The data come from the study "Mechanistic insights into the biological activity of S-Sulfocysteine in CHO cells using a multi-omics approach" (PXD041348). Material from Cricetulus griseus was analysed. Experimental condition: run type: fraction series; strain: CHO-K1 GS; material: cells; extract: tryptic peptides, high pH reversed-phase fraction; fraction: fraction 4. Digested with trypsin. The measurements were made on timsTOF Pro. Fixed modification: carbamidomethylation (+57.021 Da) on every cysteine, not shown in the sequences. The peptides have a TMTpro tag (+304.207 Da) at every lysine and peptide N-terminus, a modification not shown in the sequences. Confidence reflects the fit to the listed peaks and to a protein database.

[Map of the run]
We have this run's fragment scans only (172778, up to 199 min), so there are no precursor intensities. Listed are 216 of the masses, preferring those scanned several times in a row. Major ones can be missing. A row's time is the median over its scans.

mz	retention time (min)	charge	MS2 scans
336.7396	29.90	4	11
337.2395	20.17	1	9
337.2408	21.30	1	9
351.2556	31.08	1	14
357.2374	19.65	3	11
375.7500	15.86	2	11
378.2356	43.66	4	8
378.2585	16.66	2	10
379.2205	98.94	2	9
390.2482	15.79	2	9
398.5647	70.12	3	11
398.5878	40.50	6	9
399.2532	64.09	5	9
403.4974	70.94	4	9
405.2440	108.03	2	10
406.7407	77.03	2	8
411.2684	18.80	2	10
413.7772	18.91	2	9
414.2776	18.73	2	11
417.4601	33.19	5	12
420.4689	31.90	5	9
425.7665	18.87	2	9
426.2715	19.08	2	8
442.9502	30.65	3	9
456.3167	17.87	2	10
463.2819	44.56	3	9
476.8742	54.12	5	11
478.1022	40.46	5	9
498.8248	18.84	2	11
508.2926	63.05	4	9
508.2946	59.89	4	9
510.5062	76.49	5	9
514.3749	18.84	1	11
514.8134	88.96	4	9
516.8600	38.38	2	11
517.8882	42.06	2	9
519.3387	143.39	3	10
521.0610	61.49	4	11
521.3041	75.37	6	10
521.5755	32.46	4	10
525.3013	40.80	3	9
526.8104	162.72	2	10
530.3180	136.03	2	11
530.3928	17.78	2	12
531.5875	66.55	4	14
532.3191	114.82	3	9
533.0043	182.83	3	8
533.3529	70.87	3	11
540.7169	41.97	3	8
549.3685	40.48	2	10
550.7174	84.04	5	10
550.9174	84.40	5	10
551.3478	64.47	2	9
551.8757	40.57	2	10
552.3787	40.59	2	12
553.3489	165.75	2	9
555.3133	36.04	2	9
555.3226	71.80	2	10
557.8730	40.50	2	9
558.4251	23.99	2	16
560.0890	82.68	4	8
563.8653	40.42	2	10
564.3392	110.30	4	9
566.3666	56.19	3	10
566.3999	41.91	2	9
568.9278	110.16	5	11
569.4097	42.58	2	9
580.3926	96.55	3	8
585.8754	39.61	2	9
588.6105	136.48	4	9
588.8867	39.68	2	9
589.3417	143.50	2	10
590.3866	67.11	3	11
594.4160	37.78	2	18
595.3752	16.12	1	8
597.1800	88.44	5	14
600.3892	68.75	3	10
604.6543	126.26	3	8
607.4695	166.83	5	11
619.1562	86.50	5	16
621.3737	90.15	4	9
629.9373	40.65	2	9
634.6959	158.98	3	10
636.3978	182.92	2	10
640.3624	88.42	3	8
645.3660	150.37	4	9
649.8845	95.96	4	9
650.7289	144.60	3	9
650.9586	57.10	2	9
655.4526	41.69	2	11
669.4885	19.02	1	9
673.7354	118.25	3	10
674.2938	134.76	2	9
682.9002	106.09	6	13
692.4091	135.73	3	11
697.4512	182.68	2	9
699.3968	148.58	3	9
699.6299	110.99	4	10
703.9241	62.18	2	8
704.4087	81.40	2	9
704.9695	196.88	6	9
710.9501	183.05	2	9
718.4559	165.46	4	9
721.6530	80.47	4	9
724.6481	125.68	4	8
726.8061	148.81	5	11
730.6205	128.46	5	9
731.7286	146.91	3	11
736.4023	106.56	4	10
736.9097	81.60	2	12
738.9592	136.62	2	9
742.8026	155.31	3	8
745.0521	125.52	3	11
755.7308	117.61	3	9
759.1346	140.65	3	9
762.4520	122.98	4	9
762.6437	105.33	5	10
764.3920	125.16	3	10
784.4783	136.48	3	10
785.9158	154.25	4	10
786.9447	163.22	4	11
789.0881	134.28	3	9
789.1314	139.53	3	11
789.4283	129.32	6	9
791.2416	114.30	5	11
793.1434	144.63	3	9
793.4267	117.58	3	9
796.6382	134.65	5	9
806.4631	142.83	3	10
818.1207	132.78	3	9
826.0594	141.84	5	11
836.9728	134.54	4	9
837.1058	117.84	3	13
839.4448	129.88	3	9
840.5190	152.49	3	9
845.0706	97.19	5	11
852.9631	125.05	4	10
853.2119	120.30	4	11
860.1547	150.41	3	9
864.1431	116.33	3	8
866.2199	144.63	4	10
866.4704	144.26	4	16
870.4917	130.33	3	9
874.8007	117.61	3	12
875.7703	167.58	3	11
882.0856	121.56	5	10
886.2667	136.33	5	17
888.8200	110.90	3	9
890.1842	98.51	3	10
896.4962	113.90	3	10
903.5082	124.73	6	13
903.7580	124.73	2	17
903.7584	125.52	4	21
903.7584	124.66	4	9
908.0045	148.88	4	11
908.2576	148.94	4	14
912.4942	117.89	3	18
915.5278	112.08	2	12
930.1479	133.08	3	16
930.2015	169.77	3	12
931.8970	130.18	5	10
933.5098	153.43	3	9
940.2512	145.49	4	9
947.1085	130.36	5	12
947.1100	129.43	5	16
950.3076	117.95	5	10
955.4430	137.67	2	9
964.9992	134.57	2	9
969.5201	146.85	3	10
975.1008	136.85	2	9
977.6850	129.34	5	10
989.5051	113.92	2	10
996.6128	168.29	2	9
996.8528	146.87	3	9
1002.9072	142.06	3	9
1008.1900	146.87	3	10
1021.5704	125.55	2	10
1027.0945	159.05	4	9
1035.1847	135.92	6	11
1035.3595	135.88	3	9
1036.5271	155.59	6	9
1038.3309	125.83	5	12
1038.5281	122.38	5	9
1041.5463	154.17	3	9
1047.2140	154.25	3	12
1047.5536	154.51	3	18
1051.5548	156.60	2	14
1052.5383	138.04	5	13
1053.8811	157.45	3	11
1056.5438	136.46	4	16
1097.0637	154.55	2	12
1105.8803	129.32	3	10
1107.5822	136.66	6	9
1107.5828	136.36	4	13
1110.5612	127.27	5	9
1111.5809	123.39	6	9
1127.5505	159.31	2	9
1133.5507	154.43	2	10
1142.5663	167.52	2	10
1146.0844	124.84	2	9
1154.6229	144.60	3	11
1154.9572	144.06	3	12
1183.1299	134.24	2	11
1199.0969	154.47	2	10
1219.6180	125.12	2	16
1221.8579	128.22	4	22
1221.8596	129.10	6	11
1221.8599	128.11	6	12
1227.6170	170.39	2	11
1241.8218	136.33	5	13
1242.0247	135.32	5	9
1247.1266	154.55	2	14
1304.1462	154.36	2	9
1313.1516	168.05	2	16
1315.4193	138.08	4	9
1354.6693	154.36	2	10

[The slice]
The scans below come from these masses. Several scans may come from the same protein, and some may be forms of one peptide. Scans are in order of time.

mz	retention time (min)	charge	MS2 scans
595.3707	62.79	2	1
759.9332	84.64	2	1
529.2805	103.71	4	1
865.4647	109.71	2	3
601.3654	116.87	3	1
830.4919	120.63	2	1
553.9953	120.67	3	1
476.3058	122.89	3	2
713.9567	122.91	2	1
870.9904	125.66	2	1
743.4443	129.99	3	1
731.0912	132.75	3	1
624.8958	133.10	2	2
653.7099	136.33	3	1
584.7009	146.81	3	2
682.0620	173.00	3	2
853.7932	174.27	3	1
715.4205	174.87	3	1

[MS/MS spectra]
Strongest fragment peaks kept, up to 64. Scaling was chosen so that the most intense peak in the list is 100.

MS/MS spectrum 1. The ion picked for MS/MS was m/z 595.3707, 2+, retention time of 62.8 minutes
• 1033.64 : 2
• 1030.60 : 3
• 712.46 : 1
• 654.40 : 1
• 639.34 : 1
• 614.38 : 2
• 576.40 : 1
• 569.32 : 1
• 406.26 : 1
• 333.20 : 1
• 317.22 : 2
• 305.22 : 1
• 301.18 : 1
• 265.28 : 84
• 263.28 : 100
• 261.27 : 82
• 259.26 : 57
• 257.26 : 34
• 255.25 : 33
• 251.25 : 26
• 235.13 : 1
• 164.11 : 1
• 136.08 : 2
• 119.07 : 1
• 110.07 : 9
Potential peptides: no peptide assigned

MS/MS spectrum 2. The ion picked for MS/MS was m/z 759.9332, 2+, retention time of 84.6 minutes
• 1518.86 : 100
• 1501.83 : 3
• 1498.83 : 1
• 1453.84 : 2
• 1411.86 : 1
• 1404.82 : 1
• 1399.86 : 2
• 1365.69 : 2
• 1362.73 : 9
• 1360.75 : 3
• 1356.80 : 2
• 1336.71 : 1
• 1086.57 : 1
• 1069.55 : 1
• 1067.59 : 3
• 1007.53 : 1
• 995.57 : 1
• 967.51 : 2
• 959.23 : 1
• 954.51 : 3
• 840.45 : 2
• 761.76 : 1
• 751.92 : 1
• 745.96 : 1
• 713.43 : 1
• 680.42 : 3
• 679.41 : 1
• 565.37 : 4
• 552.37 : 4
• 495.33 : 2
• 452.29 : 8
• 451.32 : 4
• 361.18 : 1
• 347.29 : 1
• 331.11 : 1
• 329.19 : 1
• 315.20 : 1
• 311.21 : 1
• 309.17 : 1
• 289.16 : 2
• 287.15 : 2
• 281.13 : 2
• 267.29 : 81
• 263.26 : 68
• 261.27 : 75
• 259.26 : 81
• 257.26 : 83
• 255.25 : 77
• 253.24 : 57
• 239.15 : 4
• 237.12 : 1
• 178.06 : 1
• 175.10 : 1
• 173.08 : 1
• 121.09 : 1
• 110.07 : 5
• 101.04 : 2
Potential peptides: {"FLNCQTK": "90%"}
Protein: Leucine rich repeat containing 47 (A0A8C2M7L6)
Peak annotations:
451.32	y1+
552.37	y2+
680.42	y3+
840.45	y4+
954.51	y5+
1067.59	y6+
452.29	b1+
565.37	b2+
679.41	b3+
967.51	b5+
1518.86	precursor+

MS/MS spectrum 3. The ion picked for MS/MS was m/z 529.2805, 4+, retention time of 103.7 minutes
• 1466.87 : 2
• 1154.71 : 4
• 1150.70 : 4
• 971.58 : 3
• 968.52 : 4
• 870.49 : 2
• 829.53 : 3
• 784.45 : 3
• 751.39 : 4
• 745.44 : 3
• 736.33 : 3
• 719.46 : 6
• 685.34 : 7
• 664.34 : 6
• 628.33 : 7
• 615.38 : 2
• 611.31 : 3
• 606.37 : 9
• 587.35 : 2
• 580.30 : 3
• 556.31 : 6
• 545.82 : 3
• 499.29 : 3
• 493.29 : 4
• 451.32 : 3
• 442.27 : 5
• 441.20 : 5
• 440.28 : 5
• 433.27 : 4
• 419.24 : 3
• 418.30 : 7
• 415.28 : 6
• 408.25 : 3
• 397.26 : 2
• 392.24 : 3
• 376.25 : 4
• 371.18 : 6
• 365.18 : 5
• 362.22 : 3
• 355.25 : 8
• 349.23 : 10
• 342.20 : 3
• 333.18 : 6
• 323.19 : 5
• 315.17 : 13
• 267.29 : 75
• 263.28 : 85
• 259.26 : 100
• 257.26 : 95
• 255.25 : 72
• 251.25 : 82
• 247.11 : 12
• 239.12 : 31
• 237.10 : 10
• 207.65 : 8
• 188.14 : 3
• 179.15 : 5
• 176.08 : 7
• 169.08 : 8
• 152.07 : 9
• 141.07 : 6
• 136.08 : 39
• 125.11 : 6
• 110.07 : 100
Potential peptides: not identified

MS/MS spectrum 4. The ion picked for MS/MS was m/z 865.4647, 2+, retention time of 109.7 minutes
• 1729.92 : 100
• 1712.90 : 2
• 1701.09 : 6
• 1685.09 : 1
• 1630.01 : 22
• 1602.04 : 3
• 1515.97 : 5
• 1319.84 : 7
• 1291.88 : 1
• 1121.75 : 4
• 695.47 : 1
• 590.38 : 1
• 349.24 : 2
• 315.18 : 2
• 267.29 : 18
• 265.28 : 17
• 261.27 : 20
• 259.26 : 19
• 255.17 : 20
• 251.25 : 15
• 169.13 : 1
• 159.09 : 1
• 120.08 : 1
Potential peptides: {"TGTGTLSVFGMQAR": "60%"}
Protein: Thymidylate synthase (Tyms, G3IFY1), if the peptide is right
Peak annotations:
1729.92	precursor+
120.08	imm. F

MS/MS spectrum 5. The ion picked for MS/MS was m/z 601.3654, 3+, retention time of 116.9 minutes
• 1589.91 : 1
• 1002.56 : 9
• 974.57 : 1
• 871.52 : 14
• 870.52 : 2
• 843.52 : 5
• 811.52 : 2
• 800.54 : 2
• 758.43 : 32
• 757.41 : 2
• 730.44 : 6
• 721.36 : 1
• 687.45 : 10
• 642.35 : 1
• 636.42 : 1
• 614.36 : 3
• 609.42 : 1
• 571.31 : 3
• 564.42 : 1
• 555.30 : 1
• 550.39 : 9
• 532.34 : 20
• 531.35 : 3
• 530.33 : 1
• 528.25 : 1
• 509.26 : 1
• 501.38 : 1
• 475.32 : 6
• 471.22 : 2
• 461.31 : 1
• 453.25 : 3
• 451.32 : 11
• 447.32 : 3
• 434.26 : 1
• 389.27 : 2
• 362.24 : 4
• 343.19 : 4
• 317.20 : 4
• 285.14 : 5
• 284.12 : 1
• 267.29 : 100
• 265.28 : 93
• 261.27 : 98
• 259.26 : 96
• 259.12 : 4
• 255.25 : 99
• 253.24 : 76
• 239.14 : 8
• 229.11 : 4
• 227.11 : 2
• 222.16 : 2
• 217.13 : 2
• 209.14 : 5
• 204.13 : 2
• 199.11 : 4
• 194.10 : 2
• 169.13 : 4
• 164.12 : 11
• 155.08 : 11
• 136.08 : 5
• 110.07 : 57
Potential peptides: no peptide assigned

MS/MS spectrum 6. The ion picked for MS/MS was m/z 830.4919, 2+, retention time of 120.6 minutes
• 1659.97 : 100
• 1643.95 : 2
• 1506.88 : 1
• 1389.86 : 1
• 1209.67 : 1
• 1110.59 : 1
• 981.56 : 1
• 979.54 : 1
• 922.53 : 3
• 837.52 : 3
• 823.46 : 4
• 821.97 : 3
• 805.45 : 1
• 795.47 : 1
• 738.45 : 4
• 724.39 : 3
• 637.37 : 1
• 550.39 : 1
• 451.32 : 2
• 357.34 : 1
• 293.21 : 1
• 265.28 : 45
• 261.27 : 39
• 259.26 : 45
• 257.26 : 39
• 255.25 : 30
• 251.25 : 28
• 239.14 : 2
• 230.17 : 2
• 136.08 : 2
Potential peptides: {"ANFSVVGMVK": "90%"}
Protein: Wolframin (Wfs1, G3GWD5)
Peak annotations:
451.32	y1+
550.39	y2+
738.45	y4+
837.52	y5+
637.37	b3+
724.39	b4+
823.46	b5+
922.53	b6+
1110.59	b8+
1209.67	b9+
805.45	b5-H2O+
795.47	a5+
821.97	precursor-NH3++
1659.97	precursor+

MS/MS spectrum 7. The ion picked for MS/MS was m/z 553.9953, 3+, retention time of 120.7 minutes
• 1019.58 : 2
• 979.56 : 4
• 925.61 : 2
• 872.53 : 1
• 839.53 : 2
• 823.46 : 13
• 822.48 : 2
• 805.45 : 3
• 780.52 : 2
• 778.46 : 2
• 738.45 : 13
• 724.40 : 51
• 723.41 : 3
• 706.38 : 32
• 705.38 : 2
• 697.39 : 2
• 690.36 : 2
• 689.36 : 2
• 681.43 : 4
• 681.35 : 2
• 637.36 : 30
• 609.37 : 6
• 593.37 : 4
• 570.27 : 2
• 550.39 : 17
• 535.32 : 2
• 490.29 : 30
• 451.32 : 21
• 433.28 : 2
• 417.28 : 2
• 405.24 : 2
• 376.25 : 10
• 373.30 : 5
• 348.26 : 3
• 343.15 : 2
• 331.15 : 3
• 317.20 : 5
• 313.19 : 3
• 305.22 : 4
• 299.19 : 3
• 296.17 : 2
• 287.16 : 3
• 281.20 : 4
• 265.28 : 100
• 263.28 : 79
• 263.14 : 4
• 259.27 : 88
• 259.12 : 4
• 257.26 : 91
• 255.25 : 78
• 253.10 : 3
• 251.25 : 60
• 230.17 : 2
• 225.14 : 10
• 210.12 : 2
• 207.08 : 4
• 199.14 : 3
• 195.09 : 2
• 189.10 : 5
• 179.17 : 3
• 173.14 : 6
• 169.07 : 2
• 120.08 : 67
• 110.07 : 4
Same neutral mass as scan 6, at another charge and at about the same time. The peaks in common include scan 6's b3+, b4+, b5+, y1+, y2+ and y4+.
Potential peptides: {"ANFSVVGMVK": "99%"}
Protein: Wolframin (Wfs1, G3GWD5)
Peak annotations:
451.32	y1+
550.39	y2+
681.43	y3+
738.45	y4+
376.25	b1+
490.29	b2+
637.36	b3+
724.40	b4+
823.46	b5+
979.56	b7+
706.38	b4-H2O+
805.45	b5-H2O+
348.26	a1+
609.37	a3+
120.08	imm. F
305.22	intact tag

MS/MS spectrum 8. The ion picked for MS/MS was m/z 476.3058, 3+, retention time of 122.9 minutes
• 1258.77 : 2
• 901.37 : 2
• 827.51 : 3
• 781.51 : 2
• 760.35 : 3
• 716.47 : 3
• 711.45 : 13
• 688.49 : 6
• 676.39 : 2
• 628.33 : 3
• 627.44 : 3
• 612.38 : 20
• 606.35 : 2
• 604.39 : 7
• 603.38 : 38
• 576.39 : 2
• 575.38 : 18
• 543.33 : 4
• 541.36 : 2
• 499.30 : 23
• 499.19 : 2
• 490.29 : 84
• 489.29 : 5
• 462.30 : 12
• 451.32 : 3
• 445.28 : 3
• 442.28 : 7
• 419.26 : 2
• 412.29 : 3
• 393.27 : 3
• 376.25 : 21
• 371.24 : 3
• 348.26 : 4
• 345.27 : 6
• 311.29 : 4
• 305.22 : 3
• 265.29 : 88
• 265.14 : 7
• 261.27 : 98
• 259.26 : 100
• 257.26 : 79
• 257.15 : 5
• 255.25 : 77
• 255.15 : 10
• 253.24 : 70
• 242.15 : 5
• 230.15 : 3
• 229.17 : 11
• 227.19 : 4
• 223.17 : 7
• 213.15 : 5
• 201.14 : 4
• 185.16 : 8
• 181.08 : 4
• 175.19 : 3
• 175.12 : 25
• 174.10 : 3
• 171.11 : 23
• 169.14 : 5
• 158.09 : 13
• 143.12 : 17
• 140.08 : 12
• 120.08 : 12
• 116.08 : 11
Potential peptides: {"ANLIVLGAVPR": "99%"}
Protein: Armadillo repeat-containing protein 8 (Armc8, G3HEX6)
Peak annotations:
175.12	y1+
371.24	y3+
442.28	y4+
499.30	y5+
612.38	y6+
711.45	y7+
376.25	b1+
490.29	b2+
603.38	b3+
716.47	b4+
158.09	y1-NH3+
255.15	y2-NH3+
348.26	a1+
462.30	a2+
575.38	a3+
242.15	internal-LGA
305.22	intact tag

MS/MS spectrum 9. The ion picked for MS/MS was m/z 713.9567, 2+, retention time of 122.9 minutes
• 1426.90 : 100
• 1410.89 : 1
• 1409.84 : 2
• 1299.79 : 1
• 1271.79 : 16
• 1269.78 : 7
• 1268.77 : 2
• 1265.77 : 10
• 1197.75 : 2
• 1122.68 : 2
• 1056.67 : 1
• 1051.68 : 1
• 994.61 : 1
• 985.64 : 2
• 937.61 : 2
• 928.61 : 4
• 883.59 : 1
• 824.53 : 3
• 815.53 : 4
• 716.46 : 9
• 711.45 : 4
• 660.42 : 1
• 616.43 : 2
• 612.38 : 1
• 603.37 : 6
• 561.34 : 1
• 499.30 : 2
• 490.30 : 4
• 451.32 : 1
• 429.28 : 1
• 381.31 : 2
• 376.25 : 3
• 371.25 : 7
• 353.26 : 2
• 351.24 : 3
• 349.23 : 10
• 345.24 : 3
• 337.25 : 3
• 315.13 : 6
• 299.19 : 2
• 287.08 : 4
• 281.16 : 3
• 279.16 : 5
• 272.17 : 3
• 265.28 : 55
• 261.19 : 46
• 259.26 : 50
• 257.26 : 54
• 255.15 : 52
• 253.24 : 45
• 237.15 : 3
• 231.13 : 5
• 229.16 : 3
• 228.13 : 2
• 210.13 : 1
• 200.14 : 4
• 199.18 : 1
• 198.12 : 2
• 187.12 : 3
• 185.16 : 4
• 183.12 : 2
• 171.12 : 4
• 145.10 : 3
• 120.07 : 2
The same neutral mass as scan 8, at another charge and at about the same time. Shared peaks include that scan's b1+, b2+, b3+, b4+, y3+, y5+, y6+ and y7+.
Potential peptides: {"ANLIVLGAVPR": "99%"}
Protein: Armadillo repeat-containing protein 8 (Armc8, G3HEX6)
Peak annotations:
272.17	y2+
371.25	y3+
499.30	y5+
612.38	y6+
711.45	y7+
824.53	y8+
937.61	y9+
1051.68	y10+
376.25	b1+
490.30	b2+
603.37	b3+
716.46	b4+
815.53	b5+
928.61	b6+
985.64	b7+
1056.67	b8+
255.15	y2-NH3+
1426.90	precursor+

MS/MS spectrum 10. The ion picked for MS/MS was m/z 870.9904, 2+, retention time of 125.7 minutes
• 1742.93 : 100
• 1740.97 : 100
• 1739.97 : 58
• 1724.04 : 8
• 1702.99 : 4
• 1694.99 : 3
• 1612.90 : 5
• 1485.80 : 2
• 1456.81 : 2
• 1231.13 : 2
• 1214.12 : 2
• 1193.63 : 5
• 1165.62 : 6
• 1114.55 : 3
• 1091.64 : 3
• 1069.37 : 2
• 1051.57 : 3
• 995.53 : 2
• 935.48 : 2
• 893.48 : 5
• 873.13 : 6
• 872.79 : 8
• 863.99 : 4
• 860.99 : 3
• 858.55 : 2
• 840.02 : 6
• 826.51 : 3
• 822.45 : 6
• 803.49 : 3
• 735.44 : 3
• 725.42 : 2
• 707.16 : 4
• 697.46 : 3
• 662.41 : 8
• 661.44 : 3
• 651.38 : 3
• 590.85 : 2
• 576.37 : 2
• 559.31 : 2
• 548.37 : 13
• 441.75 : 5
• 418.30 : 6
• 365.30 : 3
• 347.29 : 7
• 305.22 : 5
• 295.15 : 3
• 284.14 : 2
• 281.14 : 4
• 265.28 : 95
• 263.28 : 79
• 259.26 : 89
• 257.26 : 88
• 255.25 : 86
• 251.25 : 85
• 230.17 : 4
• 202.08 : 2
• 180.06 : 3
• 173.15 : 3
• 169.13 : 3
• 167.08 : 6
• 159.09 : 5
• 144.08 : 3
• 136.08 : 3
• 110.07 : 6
Potential peptides: {"IIMCAWNPK": "90%"}
Protein: Thymidylate synthase (Tyms, G3IFY1)
Peak annotations:
548.37	y2+
418.30	b1+
662.41	b3+
822.45	b4+
893.48	b5+
1193.63	b7+
1165.62	a7+
1740.97	precursor+
159.09	imm. W

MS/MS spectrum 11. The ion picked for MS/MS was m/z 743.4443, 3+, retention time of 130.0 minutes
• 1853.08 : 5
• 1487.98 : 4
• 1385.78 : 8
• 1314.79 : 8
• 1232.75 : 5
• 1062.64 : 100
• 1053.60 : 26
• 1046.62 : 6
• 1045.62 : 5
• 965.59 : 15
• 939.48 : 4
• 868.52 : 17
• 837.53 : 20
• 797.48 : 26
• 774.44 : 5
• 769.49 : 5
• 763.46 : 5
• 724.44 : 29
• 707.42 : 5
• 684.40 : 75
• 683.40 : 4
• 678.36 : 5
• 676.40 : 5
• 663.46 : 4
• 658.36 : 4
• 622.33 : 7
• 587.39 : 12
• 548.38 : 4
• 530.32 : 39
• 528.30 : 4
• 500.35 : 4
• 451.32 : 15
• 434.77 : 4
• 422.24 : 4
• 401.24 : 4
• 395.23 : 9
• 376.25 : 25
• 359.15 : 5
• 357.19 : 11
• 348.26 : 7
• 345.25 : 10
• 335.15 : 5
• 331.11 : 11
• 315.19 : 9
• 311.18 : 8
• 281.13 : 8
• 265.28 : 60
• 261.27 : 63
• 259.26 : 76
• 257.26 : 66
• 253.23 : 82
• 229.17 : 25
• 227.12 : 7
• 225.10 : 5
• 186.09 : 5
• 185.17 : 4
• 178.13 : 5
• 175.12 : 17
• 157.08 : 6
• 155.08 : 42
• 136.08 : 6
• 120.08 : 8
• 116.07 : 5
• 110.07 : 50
Potential peptides: {"APGPGLAQGLPQLHSLVLR": "99%"}
Protein: Leucine rich repeat containing 47 (A0A8C2M7L6)
Peak annotations:
175.12	y1+
500.35	y4+
587.39	y5+
724.44	y6+
837.53	y7+
965.59	y8+
1062.64	y9+
1232.75	y11+
1853.08	y18+
376.25	b1+
530.32	b3+
684.40	b5+
797.48	b6+
868.52	b7+
1053.60	b9+
707.42	y6-NH3+
1045.62	y9-NH3+
348.26	a1+
155.08	internal-PG
225.10	internal-HS
422.24	internal-PGPGL
110.07	imm. H
1046.62	y9-NH3+ isotope

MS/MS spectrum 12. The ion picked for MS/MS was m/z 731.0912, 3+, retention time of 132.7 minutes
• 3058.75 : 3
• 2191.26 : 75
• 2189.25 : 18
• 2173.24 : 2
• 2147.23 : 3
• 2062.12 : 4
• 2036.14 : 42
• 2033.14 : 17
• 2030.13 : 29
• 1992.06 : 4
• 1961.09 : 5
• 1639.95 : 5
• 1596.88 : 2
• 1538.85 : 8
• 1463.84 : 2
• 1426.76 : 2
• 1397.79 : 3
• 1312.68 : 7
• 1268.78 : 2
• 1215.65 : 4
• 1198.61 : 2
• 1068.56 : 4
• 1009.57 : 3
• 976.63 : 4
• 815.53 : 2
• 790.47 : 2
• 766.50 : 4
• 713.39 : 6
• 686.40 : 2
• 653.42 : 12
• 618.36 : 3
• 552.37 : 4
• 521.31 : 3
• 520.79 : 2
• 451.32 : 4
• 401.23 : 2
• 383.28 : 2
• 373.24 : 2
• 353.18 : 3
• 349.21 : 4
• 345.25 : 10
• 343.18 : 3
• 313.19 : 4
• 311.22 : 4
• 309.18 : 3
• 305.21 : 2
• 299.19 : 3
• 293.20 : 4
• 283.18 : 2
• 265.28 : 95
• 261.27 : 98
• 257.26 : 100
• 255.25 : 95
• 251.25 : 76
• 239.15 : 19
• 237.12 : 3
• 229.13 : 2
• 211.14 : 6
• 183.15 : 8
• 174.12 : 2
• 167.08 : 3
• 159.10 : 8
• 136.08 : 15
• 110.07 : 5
Potential peptides: {"YSLRDEFPLLTTK": "90%"}
Protein: Thymidylate synthase (Tyms, G3IFY1)
Peak annotations:
451.32	y1+
552.37	y2+
653.42	y3+
766.50	y4+
976.63	y6+
1068.56	b6+
1215.65	b7+
1312.68	b8+
713.39	b9++
1538.85	b10+
618.36	y8-NH3++
1198.61	b7-NH3+
2191.26	precursor+
136.08	imm. Y

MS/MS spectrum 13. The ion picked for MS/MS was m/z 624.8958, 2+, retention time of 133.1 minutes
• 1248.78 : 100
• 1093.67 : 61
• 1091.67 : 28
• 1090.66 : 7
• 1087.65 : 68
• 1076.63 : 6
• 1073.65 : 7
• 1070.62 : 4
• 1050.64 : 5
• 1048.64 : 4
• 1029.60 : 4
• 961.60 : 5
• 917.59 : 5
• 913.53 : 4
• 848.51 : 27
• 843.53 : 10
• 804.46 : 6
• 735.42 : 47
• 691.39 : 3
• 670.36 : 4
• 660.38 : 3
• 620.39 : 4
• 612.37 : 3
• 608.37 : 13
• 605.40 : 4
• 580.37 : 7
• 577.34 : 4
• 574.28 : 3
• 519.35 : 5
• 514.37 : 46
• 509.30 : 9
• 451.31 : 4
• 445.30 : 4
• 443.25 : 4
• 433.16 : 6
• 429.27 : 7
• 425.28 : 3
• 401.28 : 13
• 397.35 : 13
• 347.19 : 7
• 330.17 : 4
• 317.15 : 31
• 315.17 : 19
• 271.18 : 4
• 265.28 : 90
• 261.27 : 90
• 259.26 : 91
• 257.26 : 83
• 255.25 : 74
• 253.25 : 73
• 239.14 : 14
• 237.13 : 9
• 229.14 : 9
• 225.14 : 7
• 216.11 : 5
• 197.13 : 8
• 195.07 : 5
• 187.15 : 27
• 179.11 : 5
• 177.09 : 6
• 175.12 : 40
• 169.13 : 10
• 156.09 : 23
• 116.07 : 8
Potential peptides: {"TLTDLLLR": "99%"}
Protein: Wolframin (Wfs1, G3GWD5)
Peak annotations:
175.12	y1+
401.28	y3+
514.37	y4+
843.53	y7+
519.35	b2+
620.39	b3+
735.42	b4+
848.51	b5+
271.18	y2-NH3+
612.37	y5-NH3+
1248.78	precursor+

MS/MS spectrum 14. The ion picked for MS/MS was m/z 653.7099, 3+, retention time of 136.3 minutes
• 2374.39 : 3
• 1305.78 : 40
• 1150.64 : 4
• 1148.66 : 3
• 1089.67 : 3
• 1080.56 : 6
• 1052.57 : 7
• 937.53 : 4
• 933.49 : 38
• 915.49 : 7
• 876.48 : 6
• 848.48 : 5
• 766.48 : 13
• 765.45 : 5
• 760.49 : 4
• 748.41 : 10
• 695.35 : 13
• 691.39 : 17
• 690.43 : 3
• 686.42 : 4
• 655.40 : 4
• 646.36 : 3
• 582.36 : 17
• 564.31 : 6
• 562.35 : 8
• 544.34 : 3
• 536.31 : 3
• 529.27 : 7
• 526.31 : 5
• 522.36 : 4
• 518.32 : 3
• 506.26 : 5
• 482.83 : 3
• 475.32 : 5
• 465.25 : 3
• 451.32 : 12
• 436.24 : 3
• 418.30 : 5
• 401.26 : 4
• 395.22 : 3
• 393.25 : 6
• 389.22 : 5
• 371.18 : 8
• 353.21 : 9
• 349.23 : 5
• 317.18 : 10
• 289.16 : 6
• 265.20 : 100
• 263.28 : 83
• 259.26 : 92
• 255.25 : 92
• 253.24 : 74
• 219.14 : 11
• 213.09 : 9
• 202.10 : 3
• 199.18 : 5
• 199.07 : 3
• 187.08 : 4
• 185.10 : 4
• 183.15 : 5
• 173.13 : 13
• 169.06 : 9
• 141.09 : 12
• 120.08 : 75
Potential peptides: {"IGSEGQGFLIAMK": "99%"}
Protein: Isobutyryl-CoA dehydrogenase, mitochondrial (Acad8, A0A9J7FW54)
Peak annotations:
451.32	y1+
582.36	y2+
766.48	y4+
418.30	b1+
475.32	b2+
562.35	b3+
691.39	b4+
748.41	b5+
876.48	b6+
933.49	b7+
1080.56	b8+
544.34	b3-H2O+
915.49	b7-H2O+
848.48	a6+
1052.57	a8+
120.08	imm. F

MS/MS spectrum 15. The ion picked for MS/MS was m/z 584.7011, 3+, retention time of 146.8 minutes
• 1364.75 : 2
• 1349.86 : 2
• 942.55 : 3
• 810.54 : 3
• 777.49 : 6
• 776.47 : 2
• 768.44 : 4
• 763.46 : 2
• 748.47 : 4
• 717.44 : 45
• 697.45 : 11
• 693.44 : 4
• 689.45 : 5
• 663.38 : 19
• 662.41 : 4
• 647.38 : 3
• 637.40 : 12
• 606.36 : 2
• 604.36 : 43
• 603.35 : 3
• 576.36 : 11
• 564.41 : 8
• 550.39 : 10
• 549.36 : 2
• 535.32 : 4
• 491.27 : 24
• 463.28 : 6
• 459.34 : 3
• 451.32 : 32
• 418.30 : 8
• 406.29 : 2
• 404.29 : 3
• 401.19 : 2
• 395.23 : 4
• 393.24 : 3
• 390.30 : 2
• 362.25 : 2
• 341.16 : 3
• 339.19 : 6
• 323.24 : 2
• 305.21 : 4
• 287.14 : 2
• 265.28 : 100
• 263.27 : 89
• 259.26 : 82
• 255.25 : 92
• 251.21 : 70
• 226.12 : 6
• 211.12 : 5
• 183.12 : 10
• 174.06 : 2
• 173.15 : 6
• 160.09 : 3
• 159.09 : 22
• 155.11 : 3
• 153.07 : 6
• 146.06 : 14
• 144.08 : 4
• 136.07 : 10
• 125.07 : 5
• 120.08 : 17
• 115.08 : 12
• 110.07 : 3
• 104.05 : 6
Potential peptides: {"GELLPQIFVK": "99%"}
Protein: Armadillo repeat-containing protein 8 (Armc8, G3HEX6)
Peak annotations:
451.32	y1+
550.39	y2+
697.45	y3+
810.54	y4+
491.27	b2+
604.36	b3+
717.44	b4+
942.55	b6+
463.28	a2+
576.36	a3+
689.45	a4+
120.08	imm. F
305.21	intact tag

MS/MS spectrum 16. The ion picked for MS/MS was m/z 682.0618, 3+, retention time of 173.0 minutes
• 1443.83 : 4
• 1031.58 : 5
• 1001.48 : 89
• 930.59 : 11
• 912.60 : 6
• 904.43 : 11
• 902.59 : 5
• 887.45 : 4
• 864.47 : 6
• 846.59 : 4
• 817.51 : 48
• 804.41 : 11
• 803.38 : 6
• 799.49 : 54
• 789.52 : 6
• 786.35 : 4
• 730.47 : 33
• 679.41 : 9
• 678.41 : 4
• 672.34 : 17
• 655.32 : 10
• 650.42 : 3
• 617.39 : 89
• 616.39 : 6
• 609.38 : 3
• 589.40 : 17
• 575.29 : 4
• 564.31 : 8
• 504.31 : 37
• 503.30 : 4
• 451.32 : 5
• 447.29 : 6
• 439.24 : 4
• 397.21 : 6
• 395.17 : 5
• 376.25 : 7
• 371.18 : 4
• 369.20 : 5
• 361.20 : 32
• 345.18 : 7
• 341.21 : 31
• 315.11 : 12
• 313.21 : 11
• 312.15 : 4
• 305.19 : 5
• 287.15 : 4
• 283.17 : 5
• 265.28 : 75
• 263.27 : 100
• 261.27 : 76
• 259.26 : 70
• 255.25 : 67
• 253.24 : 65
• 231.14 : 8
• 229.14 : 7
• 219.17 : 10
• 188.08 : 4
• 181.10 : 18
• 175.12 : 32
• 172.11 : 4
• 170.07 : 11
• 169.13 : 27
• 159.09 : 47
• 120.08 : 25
Potential peptides: {"AAGLLSLLPTMPVDWR": "99%"}
Protein: Wolframin (Wfs1, G3GWD5)
Peak annotations:
175.12	y1+
361.20	y2+
575.29	y4+
672.34	y5+
803.38	y6+
904.43	y7+
1001.48	y8+
376.25	b1+
447.29	b2+
504.31	b3+
617.39	b4+
730.47	b5+
817.51	b6+
930.59	b7+
655.32	y5-NH3+
786.35	y6-NH3+
799.49	b6-H2O+
589.40	a4+
789.52	a6+
902.59	a7+
312.15	internal-PVD
159.09	imm. W

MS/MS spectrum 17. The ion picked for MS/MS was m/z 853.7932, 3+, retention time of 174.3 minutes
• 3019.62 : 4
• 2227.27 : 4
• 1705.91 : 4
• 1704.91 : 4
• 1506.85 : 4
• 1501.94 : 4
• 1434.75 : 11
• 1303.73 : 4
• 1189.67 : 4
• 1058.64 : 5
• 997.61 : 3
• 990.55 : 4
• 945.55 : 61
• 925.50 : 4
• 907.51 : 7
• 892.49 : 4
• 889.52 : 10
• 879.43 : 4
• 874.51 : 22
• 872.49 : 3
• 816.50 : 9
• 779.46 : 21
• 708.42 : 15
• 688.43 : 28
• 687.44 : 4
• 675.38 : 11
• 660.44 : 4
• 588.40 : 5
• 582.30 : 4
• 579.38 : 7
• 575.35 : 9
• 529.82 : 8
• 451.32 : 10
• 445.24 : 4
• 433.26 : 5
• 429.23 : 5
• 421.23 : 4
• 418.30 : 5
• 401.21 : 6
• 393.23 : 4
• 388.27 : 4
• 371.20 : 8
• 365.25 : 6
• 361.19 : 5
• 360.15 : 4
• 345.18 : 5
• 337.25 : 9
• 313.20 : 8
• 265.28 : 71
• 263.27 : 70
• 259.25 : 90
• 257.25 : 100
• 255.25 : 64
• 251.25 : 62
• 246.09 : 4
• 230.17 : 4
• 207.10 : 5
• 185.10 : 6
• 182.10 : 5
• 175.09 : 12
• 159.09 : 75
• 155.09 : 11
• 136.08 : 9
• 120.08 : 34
Potential peptides: {"VNGIWALMNMAFQAEQK": "99%"}
Protein: Armadillo repeat-containing protein 8 (Armc8, G3HEX6)
Peak annotations:
451.32	y1+
579.38	y2+
708.42	y3+
779.46	y4+
907.51	y5+
575.35	b3+
688.43	b4+
874.51	b5+
945.55	b6+
1058.64	b7+
1189.67	b8+
1303.73	b9+
1434.75	b10+
660.44	a4+
120.08	imm. F
159.09	imm. W

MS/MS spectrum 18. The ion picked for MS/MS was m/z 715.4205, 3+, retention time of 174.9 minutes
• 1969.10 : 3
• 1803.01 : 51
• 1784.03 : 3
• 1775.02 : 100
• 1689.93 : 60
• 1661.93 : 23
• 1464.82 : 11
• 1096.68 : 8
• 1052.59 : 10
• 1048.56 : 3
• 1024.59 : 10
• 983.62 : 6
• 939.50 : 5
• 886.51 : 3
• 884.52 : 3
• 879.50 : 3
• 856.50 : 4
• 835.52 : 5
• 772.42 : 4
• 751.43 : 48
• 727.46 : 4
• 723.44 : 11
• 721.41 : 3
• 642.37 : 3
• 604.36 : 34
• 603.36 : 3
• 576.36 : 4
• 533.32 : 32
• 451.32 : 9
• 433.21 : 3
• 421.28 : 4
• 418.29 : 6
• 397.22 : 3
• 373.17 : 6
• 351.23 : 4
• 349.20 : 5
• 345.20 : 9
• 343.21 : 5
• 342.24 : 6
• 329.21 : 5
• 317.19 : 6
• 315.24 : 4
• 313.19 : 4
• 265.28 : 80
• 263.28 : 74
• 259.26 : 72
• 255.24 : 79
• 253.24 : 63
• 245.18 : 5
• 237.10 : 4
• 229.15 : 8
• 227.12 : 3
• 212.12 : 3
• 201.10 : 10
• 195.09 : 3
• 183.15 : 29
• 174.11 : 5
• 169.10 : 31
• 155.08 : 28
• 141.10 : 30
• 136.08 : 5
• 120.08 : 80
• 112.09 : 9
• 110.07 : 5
Potential peptides: {"LDAFPAELFRPGALPLL": "99%"}
Protein: Leucine rich repeat containing 47 (A0A8C2M7L6)
Peak annotations:
245.18	y2+
342.24	y3+
983.62	y9+
1096.68	y10+
418.29	b1+
533.32	b2+
604.36	b3+
751.43	b4+
1048.56	b7+
1464.82	b10+
1689.93	b13+
1803.01	b14+
772.42	b11-H2O++
576.36	a3+
1661.93	a13+
1775.02	a14+
120.08	imm. F

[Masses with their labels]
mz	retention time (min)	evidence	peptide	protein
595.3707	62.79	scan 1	unassigned	-
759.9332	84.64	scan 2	FLNCQTK	Leucine rich repeat containing 47 (A0A8C2M7L6)
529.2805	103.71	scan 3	unassigned	-
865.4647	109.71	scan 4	TGTGTLSVFGMQAR (uncertain)	Tyms, if the peptide is right
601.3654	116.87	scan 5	unassigned	-
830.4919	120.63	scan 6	ANFSVVGMVK	Wfs1
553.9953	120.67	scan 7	ANFSVVGMVK	Wfs1
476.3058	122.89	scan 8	ANLIVLGAVPR	Armc8
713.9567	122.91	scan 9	ANLIVLGAVPR	Armc8
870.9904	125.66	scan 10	IIMCAWNPK	Tyms
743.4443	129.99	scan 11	APGPGLAQGLPQLHSLVLR	Leucine rich repeat containing 47 (A0A8C2M7L6)
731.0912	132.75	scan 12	YSLRDEFPLLTTK	Tyms
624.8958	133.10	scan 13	TLTDLLLR	Wfs1
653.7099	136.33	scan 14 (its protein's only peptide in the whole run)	IGSEGQGFLIAMK	Acad8 (rests on one peptide)
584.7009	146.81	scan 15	GELLPQIFVK	Armc8
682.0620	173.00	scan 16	AAGLLSLLPTMPVDWR	Wfs1
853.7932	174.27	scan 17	VNGIWALMNMAFQAEQK	Armc8
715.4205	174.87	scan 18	LDAFPAELFRPGALPLL	Leucine rich repeat containing 47 (A0A8C2M7L6)

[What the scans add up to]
- Scans 2, 11 and 18: 3 peptides of Leucine rich repeat containing 47 (A0A8C2M7L6). These scans cover residues 126-144, 226-242 and 413-419 of its 640 residues.
- Scans 6, 7, 13 and 16: 3 peptides of Wolframin (Wfs1, G3GWD5). These scans cover residues 377-384, 465-480 and 617-626 of its 889 residues.
- Scans 8, 9, 15 and 17: 3 peptides of Armadillo repeat-containing protein 8 (Armc8, G3HEX6). These scans cover residues 55-65, 233-242 and 486-502 of its 673 residues.
- Scans 10 and 12: 2 peptides of Thymidylate synthase (Tyms, G3IFY1). These scans cover residues 59-71 and 171-179 of its 307 residues. Scan 4 may belong here too.